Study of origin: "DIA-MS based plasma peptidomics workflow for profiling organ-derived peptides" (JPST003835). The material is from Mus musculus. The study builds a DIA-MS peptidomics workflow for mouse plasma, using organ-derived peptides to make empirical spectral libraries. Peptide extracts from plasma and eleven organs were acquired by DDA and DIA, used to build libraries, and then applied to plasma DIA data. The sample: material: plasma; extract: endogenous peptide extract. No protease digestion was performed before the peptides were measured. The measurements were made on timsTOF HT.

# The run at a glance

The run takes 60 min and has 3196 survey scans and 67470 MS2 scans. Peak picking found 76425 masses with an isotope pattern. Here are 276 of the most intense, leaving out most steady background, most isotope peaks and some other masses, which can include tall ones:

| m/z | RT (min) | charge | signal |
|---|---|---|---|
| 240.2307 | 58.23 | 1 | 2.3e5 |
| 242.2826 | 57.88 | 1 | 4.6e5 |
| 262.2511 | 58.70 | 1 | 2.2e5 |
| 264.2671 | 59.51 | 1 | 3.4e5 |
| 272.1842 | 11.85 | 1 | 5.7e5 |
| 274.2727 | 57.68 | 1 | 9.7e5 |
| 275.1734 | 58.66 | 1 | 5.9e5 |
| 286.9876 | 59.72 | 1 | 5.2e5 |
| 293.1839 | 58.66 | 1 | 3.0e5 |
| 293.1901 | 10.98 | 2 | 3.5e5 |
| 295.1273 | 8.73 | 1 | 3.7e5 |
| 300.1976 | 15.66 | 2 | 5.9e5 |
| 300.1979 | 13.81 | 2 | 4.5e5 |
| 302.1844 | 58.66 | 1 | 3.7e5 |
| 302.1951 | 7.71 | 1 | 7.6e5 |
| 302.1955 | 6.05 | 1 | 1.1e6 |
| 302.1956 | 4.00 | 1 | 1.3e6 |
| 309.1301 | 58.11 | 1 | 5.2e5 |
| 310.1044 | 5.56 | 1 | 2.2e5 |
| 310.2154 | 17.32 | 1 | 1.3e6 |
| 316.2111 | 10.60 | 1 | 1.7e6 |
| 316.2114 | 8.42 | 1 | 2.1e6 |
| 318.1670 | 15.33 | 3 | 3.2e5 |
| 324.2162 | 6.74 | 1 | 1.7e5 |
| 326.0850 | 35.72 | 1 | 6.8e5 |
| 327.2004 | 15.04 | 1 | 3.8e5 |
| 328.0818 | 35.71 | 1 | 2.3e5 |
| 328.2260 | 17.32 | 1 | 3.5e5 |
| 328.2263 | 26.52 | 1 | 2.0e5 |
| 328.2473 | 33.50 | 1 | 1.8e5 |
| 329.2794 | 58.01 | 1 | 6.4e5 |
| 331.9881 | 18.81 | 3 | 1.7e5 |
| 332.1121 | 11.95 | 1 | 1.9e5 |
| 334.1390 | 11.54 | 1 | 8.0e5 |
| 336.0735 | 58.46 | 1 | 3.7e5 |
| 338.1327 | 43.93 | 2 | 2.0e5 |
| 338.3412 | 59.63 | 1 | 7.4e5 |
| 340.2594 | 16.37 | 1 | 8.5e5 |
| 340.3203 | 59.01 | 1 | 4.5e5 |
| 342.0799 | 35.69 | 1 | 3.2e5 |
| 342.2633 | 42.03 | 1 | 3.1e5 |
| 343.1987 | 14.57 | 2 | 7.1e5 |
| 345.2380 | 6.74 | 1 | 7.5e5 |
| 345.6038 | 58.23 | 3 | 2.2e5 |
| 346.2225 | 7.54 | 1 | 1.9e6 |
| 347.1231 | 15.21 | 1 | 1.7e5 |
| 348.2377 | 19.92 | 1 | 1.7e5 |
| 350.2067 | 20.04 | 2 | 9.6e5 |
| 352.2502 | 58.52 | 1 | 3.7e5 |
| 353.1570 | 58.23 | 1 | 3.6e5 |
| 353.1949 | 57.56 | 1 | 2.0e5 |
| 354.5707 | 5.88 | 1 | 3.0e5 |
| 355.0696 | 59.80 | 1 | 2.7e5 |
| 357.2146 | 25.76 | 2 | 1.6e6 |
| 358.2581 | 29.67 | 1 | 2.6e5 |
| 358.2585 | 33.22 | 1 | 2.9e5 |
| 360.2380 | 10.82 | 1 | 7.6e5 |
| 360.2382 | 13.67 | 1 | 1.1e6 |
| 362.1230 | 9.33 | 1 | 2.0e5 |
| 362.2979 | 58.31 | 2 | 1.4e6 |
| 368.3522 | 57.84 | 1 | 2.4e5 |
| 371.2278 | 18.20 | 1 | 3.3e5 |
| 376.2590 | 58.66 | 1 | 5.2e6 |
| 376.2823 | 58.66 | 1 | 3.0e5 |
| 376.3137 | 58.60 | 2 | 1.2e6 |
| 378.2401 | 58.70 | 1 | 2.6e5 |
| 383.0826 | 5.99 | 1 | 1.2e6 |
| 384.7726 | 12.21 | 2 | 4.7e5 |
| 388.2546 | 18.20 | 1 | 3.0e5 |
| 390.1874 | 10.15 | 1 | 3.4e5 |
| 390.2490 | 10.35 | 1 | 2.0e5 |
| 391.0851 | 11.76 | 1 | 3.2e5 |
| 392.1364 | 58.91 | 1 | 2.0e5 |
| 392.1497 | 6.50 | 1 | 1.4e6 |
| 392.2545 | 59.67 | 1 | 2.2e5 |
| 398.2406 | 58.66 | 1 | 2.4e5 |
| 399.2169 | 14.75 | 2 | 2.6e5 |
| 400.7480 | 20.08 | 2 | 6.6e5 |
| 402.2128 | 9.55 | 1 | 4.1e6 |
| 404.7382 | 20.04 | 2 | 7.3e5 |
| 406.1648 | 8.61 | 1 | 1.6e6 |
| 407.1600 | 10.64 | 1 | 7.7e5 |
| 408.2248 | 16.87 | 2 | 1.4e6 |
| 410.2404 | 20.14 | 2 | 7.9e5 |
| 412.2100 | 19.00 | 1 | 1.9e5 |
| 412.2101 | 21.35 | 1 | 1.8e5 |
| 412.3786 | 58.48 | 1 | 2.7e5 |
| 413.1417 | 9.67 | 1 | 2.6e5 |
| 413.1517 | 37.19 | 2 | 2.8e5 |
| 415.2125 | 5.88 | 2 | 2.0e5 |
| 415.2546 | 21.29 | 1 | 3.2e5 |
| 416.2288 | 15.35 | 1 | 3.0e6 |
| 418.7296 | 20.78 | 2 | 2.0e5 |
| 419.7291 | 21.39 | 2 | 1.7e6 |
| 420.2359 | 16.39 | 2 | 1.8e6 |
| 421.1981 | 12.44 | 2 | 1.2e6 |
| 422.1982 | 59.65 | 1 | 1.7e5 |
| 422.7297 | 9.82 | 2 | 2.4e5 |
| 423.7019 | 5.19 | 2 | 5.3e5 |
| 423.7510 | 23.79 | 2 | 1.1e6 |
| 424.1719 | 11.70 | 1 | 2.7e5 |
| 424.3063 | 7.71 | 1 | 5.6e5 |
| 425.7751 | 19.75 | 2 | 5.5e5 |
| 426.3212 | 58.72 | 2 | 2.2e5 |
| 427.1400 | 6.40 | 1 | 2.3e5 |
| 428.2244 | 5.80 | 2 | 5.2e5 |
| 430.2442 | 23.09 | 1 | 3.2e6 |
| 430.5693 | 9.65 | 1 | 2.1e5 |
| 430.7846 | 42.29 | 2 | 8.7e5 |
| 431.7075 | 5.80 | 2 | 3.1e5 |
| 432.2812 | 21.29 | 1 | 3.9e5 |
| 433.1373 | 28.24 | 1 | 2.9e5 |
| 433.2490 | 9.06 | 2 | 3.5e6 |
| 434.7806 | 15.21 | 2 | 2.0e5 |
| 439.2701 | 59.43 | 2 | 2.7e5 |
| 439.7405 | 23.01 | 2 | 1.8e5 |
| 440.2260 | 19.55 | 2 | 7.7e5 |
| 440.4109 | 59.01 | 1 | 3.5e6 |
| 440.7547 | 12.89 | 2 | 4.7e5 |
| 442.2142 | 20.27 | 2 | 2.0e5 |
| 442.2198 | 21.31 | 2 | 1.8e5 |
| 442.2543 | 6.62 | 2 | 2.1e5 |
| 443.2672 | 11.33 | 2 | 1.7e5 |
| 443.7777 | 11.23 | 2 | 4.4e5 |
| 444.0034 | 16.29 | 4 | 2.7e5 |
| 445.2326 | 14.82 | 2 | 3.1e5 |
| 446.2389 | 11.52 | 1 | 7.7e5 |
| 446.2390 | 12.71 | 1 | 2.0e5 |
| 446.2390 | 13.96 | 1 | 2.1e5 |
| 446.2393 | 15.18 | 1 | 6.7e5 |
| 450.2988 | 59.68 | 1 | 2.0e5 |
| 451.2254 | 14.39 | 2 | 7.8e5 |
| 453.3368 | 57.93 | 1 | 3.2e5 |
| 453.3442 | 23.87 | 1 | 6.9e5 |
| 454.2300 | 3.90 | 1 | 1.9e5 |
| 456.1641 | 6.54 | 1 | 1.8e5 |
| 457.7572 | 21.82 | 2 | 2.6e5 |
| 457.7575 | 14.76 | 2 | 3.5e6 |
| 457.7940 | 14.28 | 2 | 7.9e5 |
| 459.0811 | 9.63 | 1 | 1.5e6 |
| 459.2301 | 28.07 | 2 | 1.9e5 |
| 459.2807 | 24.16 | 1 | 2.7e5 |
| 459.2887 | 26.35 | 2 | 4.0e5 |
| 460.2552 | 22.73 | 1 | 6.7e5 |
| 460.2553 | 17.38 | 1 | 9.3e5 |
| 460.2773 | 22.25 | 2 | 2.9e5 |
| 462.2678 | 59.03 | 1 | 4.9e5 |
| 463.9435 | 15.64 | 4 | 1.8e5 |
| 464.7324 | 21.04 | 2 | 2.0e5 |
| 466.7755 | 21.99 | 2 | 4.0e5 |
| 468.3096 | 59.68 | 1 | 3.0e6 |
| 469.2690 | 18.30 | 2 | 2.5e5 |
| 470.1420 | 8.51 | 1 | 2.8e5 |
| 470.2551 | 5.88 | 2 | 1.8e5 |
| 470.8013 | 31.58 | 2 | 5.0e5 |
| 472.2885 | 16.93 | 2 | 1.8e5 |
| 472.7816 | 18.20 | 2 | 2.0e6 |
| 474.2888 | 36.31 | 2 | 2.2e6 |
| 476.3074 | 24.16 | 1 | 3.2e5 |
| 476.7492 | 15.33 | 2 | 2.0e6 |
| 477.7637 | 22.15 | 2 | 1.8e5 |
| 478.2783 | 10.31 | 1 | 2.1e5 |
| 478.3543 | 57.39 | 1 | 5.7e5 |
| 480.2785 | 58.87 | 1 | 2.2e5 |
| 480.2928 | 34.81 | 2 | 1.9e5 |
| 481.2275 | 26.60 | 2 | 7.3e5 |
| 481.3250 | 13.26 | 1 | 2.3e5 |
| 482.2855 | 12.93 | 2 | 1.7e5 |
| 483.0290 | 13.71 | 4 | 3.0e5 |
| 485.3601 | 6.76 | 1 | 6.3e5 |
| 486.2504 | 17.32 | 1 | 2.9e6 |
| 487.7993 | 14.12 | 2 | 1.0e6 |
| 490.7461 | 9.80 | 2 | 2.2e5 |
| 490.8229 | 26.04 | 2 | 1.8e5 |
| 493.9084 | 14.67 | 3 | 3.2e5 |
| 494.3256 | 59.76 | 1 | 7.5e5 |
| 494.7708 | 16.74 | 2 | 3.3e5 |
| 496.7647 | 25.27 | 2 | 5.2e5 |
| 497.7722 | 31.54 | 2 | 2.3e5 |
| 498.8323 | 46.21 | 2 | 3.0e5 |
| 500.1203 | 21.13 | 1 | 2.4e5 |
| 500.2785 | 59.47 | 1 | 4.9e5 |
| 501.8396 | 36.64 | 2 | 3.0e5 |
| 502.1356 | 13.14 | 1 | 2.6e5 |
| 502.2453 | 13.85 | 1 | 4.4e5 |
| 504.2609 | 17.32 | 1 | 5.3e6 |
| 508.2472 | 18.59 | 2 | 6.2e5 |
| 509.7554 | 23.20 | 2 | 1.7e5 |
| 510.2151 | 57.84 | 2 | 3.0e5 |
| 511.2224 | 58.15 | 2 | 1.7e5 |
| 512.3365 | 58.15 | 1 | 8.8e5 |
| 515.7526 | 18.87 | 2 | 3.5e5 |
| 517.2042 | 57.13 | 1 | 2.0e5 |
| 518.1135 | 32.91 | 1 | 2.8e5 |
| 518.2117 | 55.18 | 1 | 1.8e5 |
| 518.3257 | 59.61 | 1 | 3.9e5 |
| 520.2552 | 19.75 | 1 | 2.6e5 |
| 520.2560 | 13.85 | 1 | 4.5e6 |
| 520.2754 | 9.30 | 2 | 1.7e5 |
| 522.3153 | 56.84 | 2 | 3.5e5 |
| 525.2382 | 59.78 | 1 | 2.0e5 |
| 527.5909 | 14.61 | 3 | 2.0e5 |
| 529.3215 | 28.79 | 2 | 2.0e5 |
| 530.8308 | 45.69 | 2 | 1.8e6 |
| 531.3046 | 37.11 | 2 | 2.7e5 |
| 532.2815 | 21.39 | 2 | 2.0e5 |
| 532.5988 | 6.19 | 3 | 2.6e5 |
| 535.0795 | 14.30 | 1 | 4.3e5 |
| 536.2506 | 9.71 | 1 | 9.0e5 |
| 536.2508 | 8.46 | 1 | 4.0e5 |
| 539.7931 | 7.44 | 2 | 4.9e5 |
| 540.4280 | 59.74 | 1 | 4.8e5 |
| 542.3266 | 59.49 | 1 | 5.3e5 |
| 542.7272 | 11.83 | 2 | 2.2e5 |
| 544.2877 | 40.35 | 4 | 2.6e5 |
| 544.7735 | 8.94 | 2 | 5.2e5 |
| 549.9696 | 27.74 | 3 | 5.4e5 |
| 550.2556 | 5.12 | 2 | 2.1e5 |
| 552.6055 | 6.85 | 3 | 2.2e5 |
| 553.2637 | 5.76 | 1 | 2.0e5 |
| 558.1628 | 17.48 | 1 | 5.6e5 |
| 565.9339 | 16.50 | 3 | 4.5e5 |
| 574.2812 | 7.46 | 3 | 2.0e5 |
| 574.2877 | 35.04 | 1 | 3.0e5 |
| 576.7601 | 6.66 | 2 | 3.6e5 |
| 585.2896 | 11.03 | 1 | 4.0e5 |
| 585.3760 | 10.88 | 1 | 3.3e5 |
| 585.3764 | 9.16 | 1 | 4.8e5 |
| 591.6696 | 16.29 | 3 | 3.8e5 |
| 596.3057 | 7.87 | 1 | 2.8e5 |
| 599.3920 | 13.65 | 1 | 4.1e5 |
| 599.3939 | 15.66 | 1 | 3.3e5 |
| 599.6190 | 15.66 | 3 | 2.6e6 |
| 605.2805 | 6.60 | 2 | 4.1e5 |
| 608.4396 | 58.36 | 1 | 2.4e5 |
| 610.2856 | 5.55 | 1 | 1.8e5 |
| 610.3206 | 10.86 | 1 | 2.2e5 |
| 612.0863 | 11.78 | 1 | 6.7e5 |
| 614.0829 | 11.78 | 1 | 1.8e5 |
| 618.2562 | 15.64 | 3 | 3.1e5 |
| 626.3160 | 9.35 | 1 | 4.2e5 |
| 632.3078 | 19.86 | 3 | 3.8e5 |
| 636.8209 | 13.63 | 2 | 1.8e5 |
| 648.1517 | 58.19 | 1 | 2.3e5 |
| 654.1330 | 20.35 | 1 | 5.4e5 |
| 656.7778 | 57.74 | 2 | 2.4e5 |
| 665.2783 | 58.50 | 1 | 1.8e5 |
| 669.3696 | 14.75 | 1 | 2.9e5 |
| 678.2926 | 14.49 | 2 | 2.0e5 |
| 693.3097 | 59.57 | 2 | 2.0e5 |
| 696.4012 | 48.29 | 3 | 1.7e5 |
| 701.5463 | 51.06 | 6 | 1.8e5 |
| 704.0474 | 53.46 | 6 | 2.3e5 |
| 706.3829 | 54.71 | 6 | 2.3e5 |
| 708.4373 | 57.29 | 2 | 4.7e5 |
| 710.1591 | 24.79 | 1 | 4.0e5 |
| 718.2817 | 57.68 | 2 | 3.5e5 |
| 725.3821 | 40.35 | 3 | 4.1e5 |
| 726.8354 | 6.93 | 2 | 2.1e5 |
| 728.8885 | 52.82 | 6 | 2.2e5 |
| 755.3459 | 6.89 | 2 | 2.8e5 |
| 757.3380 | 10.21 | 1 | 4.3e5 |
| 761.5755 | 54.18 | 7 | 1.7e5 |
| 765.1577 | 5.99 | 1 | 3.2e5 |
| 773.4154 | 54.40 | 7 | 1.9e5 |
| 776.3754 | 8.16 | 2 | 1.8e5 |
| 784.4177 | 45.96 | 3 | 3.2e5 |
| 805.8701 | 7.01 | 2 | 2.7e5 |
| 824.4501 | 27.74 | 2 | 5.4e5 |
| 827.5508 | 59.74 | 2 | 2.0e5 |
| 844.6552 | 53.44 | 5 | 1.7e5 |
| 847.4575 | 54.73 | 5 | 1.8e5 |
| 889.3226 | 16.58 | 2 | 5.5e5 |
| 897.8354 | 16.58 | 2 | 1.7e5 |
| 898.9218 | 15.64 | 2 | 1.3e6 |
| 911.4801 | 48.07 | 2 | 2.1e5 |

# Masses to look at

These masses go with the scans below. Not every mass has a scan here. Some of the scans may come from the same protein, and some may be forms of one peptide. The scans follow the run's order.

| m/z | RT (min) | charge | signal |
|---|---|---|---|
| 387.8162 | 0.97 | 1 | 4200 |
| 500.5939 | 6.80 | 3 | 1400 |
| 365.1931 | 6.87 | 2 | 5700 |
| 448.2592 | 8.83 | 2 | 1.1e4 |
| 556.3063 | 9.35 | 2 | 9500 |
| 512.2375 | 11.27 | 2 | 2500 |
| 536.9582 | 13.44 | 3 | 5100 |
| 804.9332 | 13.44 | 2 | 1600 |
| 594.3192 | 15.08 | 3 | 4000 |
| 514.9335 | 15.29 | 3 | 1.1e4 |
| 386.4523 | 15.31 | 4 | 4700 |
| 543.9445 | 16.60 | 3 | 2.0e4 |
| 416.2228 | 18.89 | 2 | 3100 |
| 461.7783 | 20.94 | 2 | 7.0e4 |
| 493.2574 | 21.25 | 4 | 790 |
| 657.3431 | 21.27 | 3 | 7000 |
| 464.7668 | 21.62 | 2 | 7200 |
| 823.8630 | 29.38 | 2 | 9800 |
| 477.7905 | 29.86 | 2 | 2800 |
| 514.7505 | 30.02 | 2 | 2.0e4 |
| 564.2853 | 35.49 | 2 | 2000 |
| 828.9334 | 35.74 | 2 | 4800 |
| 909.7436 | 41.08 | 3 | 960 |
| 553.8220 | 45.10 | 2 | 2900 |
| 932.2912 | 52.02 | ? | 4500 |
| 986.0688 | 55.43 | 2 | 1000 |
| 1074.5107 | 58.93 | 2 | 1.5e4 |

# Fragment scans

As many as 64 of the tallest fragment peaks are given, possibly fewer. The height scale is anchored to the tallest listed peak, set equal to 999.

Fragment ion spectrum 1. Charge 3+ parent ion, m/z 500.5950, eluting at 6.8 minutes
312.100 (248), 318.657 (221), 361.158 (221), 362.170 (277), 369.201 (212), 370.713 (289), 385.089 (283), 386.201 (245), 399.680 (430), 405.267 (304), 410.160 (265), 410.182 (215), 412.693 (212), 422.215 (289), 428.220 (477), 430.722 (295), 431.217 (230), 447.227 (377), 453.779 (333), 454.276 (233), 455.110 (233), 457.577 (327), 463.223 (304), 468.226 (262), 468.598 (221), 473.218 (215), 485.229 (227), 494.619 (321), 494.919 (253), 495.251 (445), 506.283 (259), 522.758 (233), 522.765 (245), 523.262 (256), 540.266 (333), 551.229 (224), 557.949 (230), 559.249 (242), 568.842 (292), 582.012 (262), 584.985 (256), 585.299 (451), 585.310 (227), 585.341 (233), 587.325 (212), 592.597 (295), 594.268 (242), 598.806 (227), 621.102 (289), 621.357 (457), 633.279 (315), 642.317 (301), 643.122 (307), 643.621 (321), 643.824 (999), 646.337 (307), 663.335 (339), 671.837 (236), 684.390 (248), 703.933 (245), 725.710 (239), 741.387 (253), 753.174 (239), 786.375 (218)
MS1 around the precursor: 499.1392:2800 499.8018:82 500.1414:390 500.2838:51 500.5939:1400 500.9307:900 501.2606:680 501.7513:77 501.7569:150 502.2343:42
What each peak is: 522.765 y9^2, 643.824 y11^2, 585.299 b5, 741.387 b7, 428.220 b8^2, 663.335 b12^2, 494.919 prec-17^3, 495.251 prec-17^3 13C, 523.262 y9^2 13C
Proposed sequence: GRLEEVGNQARDR (good)

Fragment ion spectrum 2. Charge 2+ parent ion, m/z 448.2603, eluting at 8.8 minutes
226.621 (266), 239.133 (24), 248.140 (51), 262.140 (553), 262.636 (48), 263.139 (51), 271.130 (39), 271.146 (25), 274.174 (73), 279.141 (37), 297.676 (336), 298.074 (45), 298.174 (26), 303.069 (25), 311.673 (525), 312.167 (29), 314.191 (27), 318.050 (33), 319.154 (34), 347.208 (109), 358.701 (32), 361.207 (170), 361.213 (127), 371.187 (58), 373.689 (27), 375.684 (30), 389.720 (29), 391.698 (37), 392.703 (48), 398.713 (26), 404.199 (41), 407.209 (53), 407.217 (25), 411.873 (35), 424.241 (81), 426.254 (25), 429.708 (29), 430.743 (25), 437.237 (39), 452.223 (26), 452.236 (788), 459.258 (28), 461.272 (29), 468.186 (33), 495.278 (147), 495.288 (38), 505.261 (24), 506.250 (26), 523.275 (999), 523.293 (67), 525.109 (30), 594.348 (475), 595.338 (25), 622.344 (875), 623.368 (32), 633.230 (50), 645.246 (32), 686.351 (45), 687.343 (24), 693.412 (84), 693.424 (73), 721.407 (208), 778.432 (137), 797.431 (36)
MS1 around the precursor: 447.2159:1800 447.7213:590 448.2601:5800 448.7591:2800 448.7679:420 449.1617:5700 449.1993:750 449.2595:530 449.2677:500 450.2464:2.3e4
What each peak is: 274.174 y3, 452.236 b4, 226.621 b4^2, 523.275 b5, 262.140 b5^2, 622.344 b6, 311.673 b6^2, 721.407 b7, 361.207 b7^2, 778.432 b8, 389.720 b8^2, 505.261 b5-18, 506.250 b5-17, 424.241 a4, 495.278 a5, 594.348 a6, 693.412 a7
Proposed sequence: RGTHAVVGV (good)

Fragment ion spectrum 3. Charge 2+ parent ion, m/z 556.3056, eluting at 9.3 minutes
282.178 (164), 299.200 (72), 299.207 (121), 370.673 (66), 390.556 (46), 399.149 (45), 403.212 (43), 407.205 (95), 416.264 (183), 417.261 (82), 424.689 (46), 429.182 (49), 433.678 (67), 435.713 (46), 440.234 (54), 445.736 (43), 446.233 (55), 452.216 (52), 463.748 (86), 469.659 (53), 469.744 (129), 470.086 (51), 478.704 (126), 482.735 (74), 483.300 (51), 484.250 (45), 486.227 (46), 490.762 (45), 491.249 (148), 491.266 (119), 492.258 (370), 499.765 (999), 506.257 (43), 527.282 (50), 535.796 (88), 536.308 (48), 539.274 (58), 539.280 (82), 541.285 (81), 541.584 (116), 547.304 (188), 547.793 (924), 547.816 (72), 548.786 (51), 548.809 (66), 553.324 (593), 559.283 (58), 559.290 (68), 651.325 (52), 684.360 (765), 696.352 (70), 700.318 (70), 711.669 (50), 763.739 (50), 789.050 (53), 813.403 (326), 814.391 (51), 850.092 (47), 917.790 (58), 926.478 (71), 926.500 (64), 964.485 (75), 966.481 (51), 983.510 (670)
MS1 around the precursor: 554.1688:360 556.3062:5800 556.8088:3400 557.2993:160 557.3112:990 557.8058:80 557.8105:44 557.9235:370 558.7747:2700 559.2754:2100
What each peak is: 416.264 y3, 553.324 y4, 684.360 y5, 813.403 y6, 407.205 y6^2, 926.478 y7, 463.748 y7^2, 983.510 y8, 492.258 y8^2, 299.207 b3, 559.290 b5, 696.352 b6, 490.762 b8^2, 966.481 y8-17, 282.178 b3-17, 541.285 b5-18, 547.304 prec-18^2, 547.793 prec-17^2
Proposed sequence: KGIEMHQRL (firm)

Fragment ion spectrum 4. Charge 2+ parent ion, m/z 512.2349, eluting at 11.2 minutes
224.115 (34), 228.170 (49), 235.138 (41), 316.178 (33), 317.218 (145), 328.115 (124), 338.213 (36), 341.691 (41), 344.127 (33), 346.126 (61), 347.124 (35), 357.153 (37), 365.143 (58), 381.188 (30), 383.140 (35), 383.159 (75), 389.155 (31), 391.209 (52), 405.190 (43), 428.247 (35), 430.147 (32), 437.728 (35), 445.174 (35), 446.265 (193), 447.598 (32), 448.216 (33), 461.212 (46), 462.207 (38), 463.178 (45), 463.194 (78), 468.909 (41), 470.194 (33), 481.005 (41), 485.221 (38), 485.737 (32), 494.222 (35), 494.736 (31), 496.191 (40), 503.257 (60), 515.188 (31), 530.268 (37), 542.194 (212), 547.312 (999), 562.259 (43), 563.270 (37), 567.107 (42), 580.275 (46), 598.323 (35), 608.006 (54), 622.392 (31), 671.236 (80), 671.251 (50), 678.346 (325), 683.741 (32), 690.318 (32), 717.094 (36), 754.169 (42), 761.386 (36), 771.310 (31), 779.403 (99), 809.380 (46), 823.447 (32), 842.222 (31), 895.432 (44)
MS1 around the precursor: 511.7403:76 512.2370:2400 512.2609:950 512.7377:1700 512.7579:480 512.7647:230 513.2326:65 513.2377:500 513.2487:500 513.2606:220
What each peak is: 317.218 y3, 446.265 y4, 547.312 y5, 678.346 y6, 779.403 y7, 346.126 b3, 428.247 y4-18, 761.386 y7-18, 328.115 b3-18, 228.170 internal VK, 461.212 internal MTEV
Proposed sequence: EDTMTEVKA (firm)

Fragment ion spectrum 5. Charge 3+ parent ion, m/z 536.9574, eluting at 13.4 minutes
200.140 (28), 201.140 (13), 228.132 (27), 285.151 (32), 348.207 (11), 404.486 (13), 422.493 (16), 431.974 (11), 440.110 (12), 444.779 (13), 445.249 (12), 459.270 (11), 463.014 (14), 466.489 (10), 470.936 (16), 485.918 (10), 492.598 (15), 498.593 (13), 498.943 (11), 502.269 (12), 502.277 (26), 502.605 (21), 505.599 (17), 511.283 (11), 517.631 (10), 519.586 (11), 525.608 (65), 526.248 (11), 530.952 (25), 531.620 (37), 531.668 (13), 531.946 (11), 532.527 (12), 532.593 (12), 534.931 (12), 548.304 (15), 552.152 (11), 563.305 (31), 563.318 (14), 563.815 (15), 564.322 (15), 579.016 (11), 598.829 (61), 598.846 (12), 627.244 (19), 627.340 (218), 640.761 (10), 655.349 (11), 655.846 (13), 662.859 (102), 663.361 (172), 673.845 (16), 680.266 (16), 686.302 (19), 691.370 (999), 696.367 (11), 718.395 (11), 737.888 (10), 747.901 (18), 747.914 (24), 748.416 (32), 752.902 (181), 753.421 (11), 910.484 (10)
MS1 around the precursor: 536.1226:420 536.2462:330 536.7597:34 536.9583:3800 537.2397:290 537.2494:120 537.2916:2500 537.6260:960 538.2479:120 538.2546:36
What each peak is: 445.249 y4, 563.305 y10^2, 598.829 y11^2, 627.340 y12^2, 662.859 y13^2, 691.370 y14^2, 747.914 y15^2, 498.943 y15^3, 228.132 b2, 285.151 b3, 696.367 b14^2, 200.140 a2, 530.952 prec-18^3, 748.416 y15^2 13C
Proposed sequence: NLGAGAAQPLRDRAQA (firm)

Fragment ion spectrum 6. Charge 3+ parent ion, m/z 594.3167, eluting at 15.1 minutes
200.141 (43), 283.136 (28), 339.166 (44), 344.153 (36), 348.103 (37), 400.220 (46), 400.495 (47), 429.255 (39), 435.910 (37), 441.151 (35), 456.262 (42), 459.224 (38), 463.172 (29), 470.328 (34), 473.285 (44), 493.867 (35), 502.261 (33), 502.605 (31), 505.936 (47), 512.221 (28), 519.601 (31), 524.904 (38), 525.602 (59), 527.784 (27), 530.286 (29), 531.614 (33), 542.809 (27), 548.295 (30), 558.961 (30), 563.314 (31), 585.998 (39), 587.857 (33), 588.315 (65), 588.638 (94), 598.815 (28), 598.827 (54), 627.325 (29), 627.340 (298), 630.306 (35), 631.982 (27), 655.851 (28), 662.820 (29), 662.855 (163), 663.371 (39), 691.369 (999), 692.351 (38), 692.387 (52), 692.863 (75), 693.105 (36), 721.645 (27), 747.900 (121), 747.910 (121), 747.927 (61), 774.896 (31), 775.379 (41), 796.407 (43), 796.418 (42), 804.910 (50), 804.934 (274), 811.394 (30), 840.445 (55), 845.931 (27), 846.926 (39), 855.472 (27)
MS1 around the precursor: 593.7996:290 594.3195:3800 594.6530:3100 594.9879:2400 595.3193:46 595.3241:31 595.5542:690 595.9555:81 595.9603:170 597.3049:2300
Against scan 5, this peptide measures about 172.08 Da heavier. Shared peaks include scan 5's y10^2, y11^2, y12^2, y13^2, y14^2 and y15^2. Moved by the same mass: that scan's b2 to 400.220 (b4 here).
What each peak is: 527.784 y9^2, 563.314 y10^2, 598.827 y11^2, 627.340 y12^2, 662.855 y13^2, 691.369 y14^2, 747.910 y15^2, 804.934 y16^2, 840.445 y17^2, 400.220 b4, 796.418 y16-17^2, 588.315 prec-18^3, 588.638 prec-17^3
Proposed sequence: TANLGAGAAQPLRDRAQA (firm)

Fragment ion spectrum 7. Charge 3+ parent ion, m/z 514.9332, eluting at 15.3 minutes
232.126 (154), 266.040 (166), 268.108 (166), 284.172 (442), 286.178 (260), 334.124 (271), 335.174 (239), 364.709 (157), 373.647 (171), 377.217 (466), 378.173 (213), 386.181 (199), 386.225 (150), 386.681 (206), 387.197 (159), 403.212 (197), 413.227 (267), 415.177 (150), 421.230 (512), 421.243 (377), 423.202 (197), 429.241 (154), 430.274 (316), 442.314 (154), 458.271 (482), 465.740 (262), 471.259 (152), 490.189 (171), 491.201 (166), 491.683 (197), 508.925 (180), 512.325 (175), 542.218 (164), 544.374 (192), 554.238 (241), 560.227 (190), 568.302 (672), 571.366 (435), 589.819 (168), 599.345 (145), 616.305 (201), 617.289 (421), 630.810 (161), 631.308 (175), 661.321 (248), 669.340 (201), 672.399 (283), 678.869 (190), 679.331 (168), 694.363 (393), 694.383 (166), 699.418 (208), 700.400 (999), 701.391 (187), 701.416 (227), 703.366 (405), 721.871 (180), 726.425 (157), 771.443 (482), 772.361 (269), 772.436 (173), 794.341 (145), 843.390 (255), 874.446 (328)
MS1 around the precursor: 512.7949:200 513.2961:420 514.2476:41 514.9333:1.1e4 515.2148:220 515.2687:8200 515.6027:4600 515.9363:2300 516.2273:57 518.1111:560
What each peak is: 284.172 y2, 421.230 y3, 568.302 y4, 669.340 y5, 335.174 y5^2, 772.361 y6, 386.681 y6^2, 843.390 y7, 458.271 b4, 571.366 b5, 286.178 b5^2, 700.400 b6, 771.443 b7, 386.225 b7^2, 874.446 b8, 694.363 b12^2, 378.173 y6-17^2, 377.217 b7-18^2, 508.925 prec-18^3, 386.181 internal TFH, 413.227 internal FHK
Proposed sequence: TSRLLEACTFHKH (firm)

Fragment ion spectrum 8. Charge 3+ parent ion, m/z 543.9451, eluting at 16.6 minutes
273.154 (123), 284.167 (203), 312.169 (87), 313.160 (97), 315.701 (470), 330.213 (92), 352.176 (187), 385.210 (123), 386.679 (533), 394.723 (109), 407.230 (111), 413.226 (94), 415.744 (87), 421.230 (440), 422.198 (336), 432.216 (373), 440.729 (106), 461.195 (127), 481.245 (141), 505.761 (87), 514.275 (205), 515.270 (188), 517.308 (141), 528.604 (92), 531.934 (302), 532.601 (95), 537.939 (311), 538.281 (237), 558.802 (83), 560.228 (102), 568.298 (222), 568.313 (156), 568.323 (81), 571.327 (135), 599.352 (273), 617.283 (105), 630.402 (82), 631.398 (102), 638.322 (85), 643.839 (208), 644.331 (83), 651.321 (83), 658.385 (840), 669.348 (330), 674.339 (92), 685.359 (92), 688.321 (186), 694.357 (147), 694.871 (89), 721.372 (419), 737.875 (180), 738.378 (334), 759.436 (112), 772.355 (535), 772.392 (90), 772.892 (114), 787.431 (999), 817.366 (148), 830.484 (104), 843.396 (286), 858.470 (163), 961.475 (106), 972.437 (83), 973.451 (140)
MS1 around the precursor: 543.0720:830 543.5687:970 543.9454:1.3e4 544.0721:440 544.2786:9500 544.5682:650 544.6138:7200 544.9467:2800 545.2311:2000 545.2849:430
Compared with scan 7, this peptide measures about 87.04 Da heavier. The peaks in common include scan 7's y2, y3, y4, y5, y6, y6^2 and y7. Moved by the same mass, divided by the ion's charge: scan 7's b6 to 787.431 (b7 here), b7 to 858.470 (b8 here), b8 to 961.475 (b9 here), b12^2 to 737.875 (b13^2 here).
What each peak is: 284.167 y2, 421.230 y3, 568.298 y4, 669.348 y5, 772.355 y6, 386.679 y6^2, 843.396 y7, 422.198 y7^2, 972.437 y8, 721.372 y12^2, 432.216 b4, 273.154 b5^2, 658.385 b6, 787.431 b7, 858.470 b8, 961.475 b9, 481.245 b9^2, 737.875 b13^2, 385.210 b7-18^2, 759.436 a7, 537.939 prec-18^3, 413.226 internal FHK, 514.275 internal TFHK
Proposed sequence: STSRLLEACTFHKH (firm)

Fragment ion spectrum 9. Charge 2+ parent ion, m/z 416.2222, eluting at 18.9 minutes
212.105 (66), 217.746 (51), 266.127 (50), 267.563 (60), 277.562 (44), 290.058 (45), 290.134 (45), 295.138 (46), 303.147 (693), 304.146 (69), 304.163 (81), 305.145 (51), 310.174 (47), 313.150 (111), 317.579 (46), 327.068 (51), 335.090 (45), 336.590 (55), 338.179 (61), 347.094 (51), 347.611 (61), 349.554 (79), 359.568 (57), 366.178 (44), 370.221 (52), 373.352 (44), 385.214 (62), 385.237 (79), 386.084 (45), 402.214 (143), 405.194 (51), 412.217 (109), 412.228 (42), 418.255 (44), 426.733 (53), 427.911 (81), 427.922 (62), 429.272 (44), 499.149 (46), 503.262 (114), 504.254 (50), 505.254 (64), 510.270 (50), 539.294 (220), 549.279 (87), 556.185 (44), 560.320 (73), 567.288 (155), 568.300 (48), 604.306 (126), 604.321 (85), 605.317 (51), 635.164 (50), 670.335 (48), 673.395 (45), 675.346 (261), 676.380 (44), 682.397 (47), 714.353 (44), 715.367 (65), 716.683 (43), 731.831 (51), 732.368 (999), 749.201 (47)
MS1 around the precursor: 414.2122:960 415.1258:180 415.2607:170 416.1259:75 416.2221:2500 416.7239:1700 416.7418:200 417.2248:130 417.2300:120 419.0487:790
What each peak is: 303.147 y2, 402.214 y3, 503.262 y4, 604.306 y5, 675.346 y6, 338.179 y6^2, 732.368 y7, 714.353 y7-18, 412.217 b5-18
Proposed sequence: VGATTVHF (firm)

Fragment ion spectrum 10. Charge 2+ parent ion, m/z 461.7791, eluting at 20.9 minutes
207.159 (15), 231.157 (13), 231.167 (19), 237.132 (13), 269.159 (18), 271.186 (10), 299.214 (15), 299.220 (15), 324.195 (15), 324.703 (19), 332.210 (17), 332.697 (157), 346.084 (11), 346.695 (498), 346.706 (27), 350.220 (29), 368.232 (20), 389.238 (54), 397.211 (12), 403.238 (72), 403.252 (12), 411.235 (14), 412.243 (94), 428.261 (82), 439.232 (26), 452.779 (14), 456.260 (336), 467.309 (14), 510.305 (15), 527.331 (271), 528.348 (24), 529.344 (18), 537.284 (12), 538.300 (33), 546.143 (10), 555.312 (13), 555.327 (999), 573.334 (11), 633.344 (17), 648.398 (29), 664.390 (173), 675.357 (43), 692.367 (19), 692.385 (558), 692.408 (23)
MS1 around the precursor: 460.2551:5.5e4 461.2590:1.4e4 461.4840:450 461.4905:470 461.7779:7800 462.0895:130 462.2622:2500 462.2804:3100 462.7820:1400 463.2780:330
What each peak is: 231.167 y2, 368.232 y3, 456.260 b4, 555.327 b5, 692.385 b6, 346.695 b6^2, 403.238 b7^2, 350.220 y3-18, 439.232 b4-17, 538.300 b5-17, 269.159 b5-18^2, 675.357 b6-17, 299.220 a3, 428.261 a4, 527.331 a5, 664.390 a6, 452.779 prec-18^2
Proposed sequence: RGIEVHIV (good); GRLEVHLV (speculative)
More than one sequence is compatible with the scan.

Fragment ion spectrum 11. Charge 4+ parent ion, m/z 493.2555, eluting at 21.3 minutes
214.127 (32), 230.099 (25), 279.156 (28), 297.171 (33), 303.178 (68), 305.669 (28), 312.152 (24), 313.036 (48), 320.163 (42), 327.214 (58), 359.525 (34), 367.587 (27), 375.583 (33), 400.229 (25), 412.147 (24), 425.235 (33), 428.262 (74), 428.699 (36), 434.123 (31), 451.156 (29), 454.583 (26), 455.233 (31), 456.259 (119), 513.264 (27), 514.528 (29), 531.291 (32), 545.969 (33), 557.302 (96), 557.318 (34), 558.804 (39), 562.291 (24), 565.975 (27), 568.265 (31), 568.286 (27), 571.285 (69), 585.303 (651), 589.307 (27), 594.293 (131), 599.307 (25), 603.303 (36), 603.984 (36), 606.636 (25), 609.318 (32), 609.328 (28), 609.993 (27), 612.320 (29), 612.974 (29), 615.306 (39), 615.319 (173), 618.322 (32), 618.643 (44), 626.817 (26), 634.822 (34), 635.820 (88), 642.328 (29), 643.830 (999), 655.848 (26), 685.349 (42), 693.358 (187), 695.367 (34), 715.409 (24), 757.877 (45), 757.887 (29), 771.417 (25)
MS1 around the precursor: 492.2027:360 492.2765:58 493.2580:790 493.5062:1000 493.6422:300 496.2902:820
What each peak is: 615.319 y10^2, 643.830 y11^2, 693.358 y12^2, 757.877 y13^2, 214.127 b2, 327.214 b3, 456.259 b4, 585.303 b5, 618.322 b16^3, 634.822 y11-18^2, 568.265 b5-17, 428.262 a4
Proposed sequence: GRLEEVGNQARDRLEEV (good)

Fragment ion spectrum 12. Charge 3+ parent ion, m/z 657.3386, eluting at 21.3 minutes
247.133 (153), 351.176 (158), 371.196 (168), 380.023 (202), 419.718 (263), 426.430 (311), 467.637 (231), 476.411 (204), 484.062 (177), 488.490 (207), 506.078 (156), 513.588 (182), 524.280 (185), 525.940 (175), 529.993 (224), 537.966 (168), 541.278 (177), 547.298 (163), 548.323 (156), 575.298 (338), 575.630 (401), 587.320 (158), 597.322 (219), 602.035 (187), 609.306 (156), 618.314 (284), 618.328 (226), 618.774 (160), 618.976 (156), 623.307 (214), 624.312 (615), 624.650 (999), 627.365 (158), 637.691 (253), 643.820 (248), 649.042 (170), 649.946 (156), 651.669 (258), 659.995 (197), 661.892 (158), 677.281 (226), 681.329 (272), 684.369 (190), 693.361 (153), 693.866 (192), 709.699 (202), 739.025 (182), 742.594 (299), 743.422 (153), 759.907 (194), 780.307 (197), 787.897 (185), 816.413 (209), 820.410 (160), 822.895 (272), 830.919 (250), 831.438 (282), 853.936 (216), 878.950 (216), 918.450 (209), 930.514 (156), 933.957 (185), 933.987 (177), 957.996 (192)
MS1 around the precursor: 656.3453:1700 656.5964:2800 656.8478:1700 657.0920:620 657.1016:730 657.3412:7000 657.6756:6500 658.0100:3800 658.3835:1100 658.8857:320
What each peak is: 247.133 y2, 643.820 y11^2, 693.361 y12^2, 878.950 y15^2, 684.369 b6, 371.196 b7^2, 853.936 b15-17^2, 918.450 b16-17^2, 651.669 prec-17^3, 693.866 y12^2 13C
Proposed sequence: GRLEEVGNQARDRLEEV (good)

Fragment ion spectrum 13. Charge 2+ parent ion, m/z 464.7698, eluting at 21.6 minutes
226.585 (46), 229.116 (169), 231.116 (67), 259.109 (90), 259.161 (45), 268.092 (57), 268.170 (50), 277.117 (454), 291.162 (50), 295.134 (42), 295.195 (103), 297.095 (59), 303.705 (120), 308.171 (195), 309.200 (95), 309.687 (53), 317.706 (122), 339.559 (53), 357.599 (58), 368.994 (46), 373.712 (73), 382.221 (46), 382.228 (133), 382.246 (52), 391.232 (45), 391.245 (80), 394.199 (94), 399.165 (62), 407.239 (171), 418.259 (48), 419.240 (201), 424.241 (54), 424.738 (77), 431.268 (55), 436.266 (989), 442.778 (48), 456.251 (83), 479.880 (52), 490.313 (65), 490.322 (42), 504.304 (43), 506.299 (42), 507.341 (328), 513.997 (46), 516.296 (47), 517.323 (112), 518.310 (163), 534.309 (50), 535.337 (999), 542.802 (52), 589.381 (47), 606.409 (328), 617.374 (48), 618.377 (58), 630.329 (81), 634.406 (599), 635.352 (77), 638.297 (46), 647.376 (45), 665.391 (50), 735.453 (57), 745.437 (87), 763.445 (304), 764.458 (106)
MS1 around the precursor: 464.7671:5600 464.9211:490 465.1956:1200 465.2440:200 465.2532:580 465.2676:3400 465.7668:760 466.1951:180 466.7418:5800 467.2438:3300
What each peak is: 295.134 y2, 394.199 y3, 630.329 y5, 436.266 b4, 535.337 b5, 268.170 b5^2, 634.406 b6, 317.706 b6^2, 763.445 b7, 382.228 b7^2, 277.117 y2-18, 418.259 b4-18, 419.240 b4-17, 517.323 b5-18, 518.310 b5-17, 259.161 b5-18^2, 617.374 b6-17, 745.437 b7-18, 373.712 b7-17^2, 507.341 a5, 606.409 a6, 735.453 a7, 456.251 prec-17^2, 308.171 internal GLH, 407.239 internal GLHV
Proposed sequence: KGLHVVEF (firm)

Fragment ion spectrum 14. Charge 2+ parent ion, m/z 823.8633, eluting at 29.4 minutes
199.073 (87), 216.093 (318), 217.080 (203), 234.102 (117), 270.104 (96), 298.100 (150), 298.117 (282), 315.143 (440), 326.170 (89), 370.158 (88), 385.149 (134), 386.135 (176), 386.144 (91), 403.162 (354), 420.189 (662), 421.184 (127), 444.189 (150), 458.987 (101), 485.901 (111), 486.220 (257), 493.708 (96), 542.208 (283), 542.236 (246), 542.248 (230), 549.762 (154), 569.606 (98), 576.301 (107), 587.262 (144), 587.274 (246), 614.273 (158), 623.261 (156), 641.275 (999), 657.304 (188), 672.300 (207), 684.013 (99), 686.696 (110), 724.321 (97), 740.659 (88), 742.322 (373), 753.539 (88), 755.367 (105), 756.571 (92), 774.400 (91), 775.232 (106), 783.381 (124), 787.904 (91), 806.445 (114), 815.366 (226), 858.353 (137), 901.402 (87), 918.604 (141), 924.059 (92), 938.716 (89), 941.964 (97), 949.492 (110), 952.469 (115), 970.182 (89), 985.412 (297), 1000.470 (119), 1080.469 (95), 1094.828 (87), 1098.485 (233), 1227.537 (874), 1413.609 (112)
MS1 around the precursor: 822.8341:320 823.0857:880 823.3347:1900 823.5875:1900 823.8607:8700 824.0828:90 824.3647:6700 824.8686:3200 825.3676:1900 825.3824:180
What each peak is: 420.189 y3, 542.208 b5, 641.275 b6, 742.322 b7, 985.412 b9, 1098.485 b10, 1227.537 b11, 1413.609 b12, 217.080 y2-17, 403.162 y3-17, 298.100 b3-18, 623.261 b6-18, 724.321 b7-18, 1080.469 b10-18, 315.143 internal WQ, 326.170 internal PEV, 444.189 internal EWQ, 486.220 internal DQLE
Proposed sequence: EGEPEVTDQLEWQS (firm)

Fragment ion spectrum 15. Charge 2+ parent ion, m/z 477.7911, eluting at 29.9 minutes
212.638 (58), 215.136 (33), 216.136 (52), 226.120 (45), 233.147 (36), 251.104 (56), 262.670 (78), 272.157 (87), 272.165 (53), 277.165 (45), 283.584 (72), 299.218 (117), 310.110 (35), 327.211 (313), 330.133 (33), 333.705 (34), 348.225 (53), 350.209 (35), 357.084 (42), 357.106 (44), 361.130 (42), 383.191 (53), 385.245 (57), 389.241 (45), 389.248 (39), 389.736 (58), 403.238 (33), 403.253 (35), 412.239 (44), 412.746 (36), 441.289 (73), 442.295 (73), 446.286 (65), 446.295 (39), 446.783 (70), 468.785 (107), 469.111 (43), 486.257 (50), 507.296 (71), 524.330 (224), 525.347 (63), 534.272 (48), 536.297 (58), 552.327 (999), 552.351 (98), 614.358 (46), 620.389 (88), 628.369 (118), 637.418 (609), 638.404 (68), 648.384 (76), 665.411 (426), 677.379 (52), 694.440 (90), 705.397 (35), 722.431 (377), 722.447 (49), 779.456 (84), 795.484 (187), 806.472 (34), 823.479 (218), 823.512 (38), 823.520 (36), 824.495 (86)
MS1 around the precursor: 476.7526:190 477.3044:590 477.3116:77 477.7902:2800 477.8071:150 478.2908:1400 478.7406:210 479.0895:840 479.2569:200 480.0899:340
What each peak is: 233.147 y2, 403.253 y4, 628.369 y6, 327.211 b3, 212.638 b4^2, 552.327 b5, 665.411 b6, 722.431 b7, 823.479 b8, 412.239 b8^2, 215.136 y2-18, 272.157 y3-18, 385.245 y4-18, 648.384 b6-17, 705.397 b7-17, 403.238 b8-18^2, 299.218 a3, 524.330 a5, 637.418 a6, 694.440 a7, 795.484 a8, 468.785 prec-18^2, 226.120 internal PQ
Proposed sequence: RGLPQLGTL (firm)

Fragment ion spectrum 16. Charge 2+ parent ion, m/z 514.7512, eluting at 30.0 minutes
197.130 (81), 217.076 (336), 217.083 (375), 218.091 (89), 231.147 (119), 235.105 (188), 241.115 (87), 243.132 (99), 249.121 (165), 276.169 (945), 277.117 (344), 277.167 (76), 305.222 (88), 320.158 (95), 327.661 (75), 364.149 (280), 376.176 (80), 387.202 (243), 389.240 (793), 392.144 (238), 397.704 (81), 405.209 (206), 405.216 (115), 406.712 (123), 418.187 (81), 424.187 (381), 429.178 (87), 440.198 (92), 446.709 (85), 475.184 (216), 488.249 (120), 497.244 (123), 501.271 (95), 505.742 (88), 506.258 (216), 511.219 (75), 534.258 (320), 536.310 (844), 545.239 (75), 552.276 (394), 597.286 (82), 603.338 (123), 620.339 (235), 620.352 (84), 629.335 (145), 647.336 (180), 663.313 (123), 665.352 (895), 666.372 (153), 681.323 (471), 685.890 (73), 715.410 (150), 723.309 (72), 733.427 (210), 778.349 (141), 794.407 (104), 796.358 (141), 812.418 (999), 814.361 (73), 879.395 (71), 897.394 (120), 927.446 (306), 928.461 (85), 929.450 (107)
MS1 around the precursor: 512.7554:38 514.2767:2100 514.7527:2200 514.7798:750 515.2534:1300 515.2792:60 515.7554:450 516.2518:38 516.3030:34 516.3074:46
What each peak is: 389.240 y3, 536.310 y4, 665.352 y5, 812.418 y6, 406.712 y6^2, 927.446 y7, 217.083 b2, 364.149 b3, 897.394 b7, 243.132 y2-18, 647.336 y5-18, 794.407 y6-18, 397.704 y6-18^2, 475.184 b4-18, 879.395 b7-18, 440.198 b7-18^2, 505.742 prec-18^2, 249.121 internal FE-28, 276.169 internal FK, 277.117 internal FE, 387.202 internal EFK-18, 392.144 internal DFE, 405.216 internal EFK, 424.187 internal FEF, 534.258 internal EFKE
Proposed sequence: TDFEFKEL (firm)

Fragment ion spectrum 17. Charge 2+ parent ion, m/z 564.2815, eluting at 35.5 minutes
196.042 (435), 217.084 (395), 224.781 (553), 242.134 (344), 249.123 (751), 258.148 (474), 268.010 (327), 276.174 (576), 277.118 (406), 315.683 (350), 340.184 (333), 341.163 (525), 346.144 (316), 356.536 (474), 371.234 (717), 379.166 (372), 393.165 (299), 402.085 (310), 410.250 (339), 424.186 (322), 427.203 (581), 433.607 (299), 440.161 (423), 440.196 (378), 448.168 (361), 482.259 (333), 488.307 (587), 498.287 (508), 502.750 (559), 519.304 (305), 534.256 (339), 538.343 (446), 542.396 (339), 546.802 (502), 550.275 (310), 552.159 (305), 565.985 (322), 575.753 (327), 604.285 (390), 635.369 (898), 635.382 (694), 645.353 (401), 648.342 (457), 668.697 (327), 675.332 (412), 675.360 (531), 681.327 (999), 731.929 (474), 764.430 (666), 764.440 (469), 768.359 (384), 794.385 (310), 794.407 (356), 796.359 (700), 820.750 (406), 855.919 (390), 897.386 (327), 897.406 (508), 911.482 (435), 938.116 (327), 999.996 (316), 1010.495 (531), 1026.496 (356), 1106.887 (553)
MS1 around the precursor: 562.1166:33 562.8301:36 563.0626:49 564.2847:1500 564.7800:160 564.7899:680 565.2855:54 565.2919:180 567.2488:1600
Compared with scan 16, this peptide measures about 99.06 Da heavier. Recurring here: scan 16's b2 and b7. Moved by the same mass: scan 16's y3 to 488.307 (y4 here), y4 to 635.382 (y5 here), y5 to 764.430 (y6 here), y6 to 911.482 (y7 here).
What each peak is: 488.307 y4, 635.382 y5, 764.430 y6, 911.482 y7, 217.084 b2, 768.359 b6, 897.406 b7, 1010.495 b8, 346.144 b3-18, 440.196 b7-18^2
Proposed sequence: TDFEFKELV (firm)

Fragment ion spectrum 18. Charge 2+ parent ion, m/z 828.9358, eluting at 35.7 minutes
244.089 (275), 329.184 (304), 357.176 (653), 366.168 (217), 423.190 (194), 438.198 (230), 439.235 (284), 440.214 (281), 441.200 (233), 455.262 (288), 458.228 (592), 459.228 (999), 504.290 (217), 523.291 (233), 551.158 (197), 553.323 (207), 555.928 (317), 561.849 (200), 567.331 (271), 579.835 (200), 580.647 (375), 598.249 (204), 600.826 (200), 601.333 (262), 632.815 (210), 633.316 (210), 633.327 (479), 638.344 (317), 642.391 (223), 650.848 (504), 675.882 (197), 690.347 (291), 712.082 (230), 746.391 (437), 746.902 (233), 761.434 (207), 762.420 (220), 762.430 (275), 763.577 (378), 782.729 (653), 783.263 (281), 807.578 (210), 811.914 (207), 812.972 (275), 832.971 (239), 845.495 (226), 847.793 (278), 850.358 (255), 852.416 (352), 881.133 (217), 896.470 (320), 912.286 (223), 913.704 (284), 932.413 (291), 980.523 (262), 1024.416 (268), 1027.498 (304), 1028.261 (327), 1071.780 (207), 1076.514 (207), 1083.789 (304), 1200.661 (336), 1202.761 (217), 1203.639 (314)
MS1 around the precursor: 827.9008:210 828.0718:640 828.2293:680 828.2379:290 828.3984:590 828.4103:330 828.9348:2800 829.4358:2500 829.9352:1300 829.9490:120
What each peak is: 366.168 y3, 633.327 y6, 761.434 y7, 650.848 y12^2, 244.089 b3, 357.176 b4, 458.228 b5, 746.391 b15^2, 762.420 y15-18^2, 440.214 b5-18, 1203.639 b12-17, 329.184 a4
Proposed sequence: DAGLTPNNLKPVAAEF (good)

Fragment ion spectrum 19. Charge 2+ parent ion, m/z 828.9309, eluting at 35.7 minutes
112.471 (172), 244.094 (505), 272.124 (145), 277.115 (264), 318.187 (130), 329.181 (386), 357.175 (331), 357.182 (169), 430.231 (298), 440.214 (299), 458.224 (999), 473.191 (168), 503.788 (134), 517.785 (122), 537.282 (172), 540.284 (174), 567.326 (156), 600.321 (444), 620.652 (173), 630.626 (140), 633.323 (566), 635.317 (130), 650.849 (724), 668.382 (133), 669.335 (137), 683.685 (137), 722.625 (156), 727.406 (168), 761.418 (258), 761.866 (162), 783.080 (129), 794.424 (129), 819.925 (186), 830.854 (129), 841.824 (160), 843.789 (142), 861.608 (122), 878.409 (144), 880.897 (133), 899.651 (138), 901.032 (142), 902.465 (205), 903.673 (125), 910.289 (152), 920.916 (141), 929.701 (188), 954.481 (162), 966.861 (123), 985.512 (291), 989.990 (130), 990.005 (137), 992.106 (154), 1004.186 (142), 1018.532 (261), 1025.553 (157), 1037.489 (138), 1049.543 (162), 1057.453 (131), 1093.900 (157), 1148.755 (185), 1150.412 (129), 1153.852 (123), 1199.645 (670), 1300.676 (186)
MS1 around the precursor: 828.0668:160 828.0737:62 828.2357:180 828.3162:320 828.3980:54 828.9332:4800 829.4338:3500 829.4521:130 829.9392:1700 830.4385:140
The same precursor as scan 18 and at about the same time. The peaks in common include scan 18's b3, b4, b5, y6, y7 and y12^2.
What each peak is: 633.323 y6, 761.418 y7, 1199.645 y11, 600.321 y11^2, 1300.676 y12, 650.849 y12^2, 244.094 b3, 357.175 b4, 458.224 b5, 277.115 y2-18, 440.214 b5-18, 329.181 a4, 430.231 a5, 819.925 prec-18^2, 272.124 internal AAE, 567.326 internal PNNLK
Proposed sequence: DAGLTPNNLKPVAAEF (good)

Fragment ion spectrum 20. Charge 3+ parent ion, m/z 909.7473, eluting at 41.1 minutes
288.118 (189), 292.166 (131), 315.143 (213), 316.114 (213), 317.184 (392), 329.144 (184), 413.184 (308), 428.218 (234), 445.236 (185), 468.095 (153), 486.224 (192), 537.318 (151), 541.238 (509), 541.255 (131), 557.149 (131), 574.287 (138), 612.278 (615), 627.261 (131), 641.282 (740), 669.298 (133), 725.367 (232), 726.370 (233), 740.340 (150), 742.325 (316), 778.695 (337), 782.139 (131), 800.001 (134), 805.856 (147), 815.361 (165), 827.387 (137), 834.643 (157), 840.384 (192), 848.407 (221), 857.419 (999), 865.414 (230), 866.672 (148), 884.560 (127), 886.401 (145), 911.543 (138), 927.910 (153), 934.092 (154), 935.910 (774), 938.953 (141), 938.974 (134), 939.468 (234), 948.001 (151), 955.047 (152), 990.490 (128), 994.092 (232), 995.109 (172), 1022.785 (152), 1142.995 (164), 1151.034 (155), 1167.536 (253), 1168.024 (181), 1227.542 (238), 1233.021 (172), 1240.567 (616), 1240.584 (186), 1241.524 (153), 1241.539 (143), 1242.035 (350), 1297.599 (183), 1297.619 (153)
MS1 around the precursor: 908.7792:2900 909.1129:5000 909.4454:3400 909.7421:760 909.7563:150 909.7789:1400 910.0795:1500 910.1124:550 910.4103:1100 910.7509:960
Against scan 14, the neutral mass is about 1080.51 Da heavier. Shared peaks include scan 14's b6, b7 and b11.
What each peak is: 317.184 y3, 445.236 y4, 574.287 y5, 857.419 y7, 316.114 b3, 641.282 b6, 742.325 b7, 1227.542 b11, 428.218 y4-17, 840.384 y7-17, 1297.599 y11-17, 288.118 a3, 329.144 internal EQA, 413.184 internal PWE, 486.224 internal DQLE, 612.278 internal PWEQA, 725.367 internal PWEQAL
Proposed sequence: EGEPEVTDQLEWQSNQPWEQALN (good)

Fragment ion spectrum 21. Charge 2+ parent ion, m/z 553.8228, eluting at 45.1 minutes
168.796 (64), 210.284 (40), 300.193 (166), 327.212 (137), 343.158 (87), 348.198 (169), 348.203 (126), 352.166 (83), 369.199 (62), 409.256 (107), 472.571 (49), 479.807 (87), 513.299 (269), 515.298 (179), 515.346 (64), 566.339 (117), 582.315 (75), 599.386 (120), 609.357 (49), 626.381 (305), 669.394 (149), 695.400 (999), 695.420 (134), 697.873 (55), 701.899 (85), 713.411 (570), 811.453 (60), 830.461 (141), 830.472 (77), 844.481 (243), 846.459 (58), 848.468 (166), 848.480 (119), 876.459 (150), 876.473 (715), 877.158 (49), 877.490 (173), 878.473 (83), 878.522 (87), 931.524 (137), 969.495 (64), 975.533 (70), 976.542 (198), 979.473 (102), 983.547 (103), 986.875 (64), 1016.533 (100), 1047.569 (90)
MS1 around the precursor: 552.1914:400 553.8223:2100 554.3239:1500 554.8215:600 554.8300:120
What each peak is: 327.212 b3, 513.299 b4, 626.381 b5, 713.411 b6, 876.473 b7, 975.533 b8, 609.357 b5-17, 695.400 b6-18, 348.203 b6-18^2, 848.480 a7
Proposed sequence: RGIWLSYVL (firm)

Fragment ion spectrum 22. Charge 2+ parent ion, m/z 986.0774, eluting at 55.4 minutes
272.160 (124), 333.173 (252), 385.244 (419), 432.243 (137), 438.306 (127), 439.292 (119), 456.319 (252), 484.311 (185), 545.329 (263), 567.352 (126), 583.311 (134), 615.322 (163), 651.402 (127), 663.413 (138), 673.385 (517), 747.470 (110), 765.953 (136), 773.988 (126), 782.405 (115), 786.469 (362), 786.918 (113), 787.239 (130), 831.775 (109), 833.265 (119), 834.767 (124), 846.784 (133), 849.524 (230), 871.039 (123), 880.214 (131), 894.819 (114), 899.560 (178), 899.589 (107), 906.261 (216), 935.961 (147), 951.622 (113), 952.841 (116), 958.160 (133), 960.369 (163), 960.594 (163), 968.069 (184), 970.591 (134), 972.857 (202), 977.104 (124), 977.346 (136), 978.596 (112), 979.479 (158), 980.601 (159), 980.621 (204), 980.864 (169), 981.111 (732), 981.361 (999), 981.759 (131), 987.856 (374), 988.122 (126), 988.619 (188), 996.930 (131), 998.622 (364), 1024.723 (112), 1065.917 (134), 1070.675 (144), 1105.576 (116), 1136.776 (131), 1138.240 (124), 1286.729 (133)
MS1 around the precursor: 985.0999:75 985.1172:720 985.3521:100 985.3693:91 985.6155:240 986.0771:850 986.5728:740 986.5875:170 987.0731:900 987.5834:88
What each peak is: 333.173 y3, 432.243 y4, 545.329 y5, 673.385 y6, 786.469 y7, 899.560 y8, 998.622 y9, 272.160 b3, 385.244 b4, 484.311 b5, 980.621 y9-18, 567.352 b6-18, 456.319 a5
Proposed sequence: TGIIVTTSEAVLLQLVADK (firm)

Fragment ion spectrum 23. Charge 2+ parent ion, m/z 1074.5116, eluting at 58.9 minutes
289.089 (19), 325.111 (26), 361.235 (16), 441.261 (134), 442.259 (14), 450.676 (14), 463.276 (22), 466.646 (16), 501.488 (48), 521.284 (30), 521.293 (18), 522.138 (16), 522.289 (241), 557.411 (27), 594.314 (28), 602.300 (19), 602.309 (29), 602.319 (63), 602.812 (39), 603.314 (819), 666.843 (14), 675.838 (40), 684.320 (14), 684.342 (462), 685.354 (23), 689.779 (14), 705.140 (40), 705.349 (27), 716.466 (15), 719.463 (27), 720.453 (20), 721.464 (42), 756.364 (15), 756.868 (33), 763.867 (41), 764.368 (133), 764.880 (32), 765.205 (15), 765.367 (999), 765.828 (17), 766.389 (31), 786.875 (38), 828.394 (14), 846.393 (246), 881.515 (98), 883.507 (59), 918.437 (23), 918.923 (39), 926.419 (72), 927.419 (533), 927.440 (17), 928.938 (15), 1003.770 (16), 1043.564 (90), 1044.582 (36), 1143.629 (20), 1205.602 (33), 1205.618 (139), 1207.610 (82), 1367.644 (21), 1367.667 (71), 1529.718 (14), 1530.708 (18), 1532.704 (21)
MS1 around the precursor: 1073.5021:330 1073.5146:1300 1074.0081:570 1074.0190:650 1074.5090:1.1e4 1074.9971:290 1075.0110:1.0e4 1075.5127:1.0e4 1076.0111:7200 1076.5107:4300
What each peak is: no ion series assigned
Proposed sequence: no peptide assigned

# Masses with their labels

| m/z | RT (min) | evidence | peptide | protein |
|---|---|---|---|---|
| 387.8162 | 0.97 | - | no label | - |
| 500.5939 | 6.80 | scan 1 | GRLEEVGNQARDR | Apoe |
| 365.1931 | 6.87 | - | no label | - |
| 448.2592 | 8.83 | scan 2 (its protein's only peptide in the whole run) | RGTHAVVGV | Spsb1 (or a close relative) (rests on one peptide) |
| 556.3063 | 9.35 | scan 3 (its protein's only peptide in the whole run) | KGIEMHQRL | Ei24 (rests on one peptide) |
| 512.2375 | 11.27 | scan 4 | EDTMTEVKA | Apoe |
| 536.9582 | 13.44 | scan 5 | NLGAGAAQPLRDRAQA | Apoe |
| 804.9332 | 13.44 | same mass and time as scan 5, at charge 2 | NLGAGAAQPLRDRAQA | Apoe |
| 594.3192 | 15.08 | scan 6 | TANLGAGAAQPLRDRAQA | Apoe |
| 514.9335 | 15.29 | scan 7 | TSRLLEACTFHKH | Tf |
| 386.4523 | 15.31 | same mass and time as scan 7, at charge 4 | TSRLLEACTFHKH | Tf |
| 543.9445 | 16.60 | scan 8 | STSRLLEACTFHKH | Tf |
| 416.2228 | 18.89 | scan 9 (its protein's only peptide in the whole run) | VGATTVHF | Epm2aip1 (rests on one peptide) |
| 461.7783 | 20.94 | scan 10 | RGIEVHIV | Isoc1 |
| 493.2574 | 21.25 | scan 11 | GRLEEVGNQARDRLEEV | Apoe |
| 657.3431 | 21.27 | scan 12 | GRLEEVGNQARDRLEEV | Apoe |
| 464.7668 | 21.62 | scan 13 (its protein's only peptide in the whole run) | KGLHVVEF | Mrps5 (rests on one peptide) |
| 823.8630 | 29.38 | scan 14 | EGEPEVTDQLEWQS | Apoe |
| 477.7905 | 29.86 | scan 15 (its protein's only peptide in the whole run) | RGLPQLGTL | Rtcb (rests on one peptide) |
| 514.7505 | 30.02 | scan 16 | TDFEFKEL | Mob2 |
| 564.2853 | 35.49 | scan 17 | TDFEFKELV | Mob2 |
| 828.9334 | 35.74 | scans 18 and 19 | DAGLTPNNLKPVAAEF | Tf |
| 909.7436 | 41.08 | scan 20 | EGEPEVTDQLEWQSNQPWEQALN | Apoe |
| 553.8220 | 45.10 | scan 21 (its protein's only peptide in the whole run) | RGIWLSYVL | Ormdl3 (rests on one peptide) |
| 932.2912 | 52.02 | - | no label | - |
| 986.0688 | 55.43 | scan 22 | TGIIVTTSEAVLLQLVADK | Isoc1 |
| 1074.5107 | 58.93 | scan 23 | no label | - |

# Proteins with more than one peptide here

- Scans 1, 4, 5, 6, 11, 12, 14 and 20: 7 peptides of Apolipoprotein E (Apoe, P08226). These scans cover residues 19-41, 75-83, 202-219 and 226-242 of its 311 residues.
- Scans 7, 8, 18 and 19: 3 peptides of Serotransferrin (Tf, Q921I1). These scans cover residues 88-103 and 684-697 of its 697 residues.
- Scans 10 and 22: 2 peptides of Isochorismatase domain-containing protein 1 (Isoc1, Q91V64). These scans cover residues 225-232 and 254-272 of its 297 residues.
- Scans 16 and 17: 2 peptides of MOB kinase activator 2 (Mob2, Q8VI63). These scans cover residues 36-44 of its 235 residues.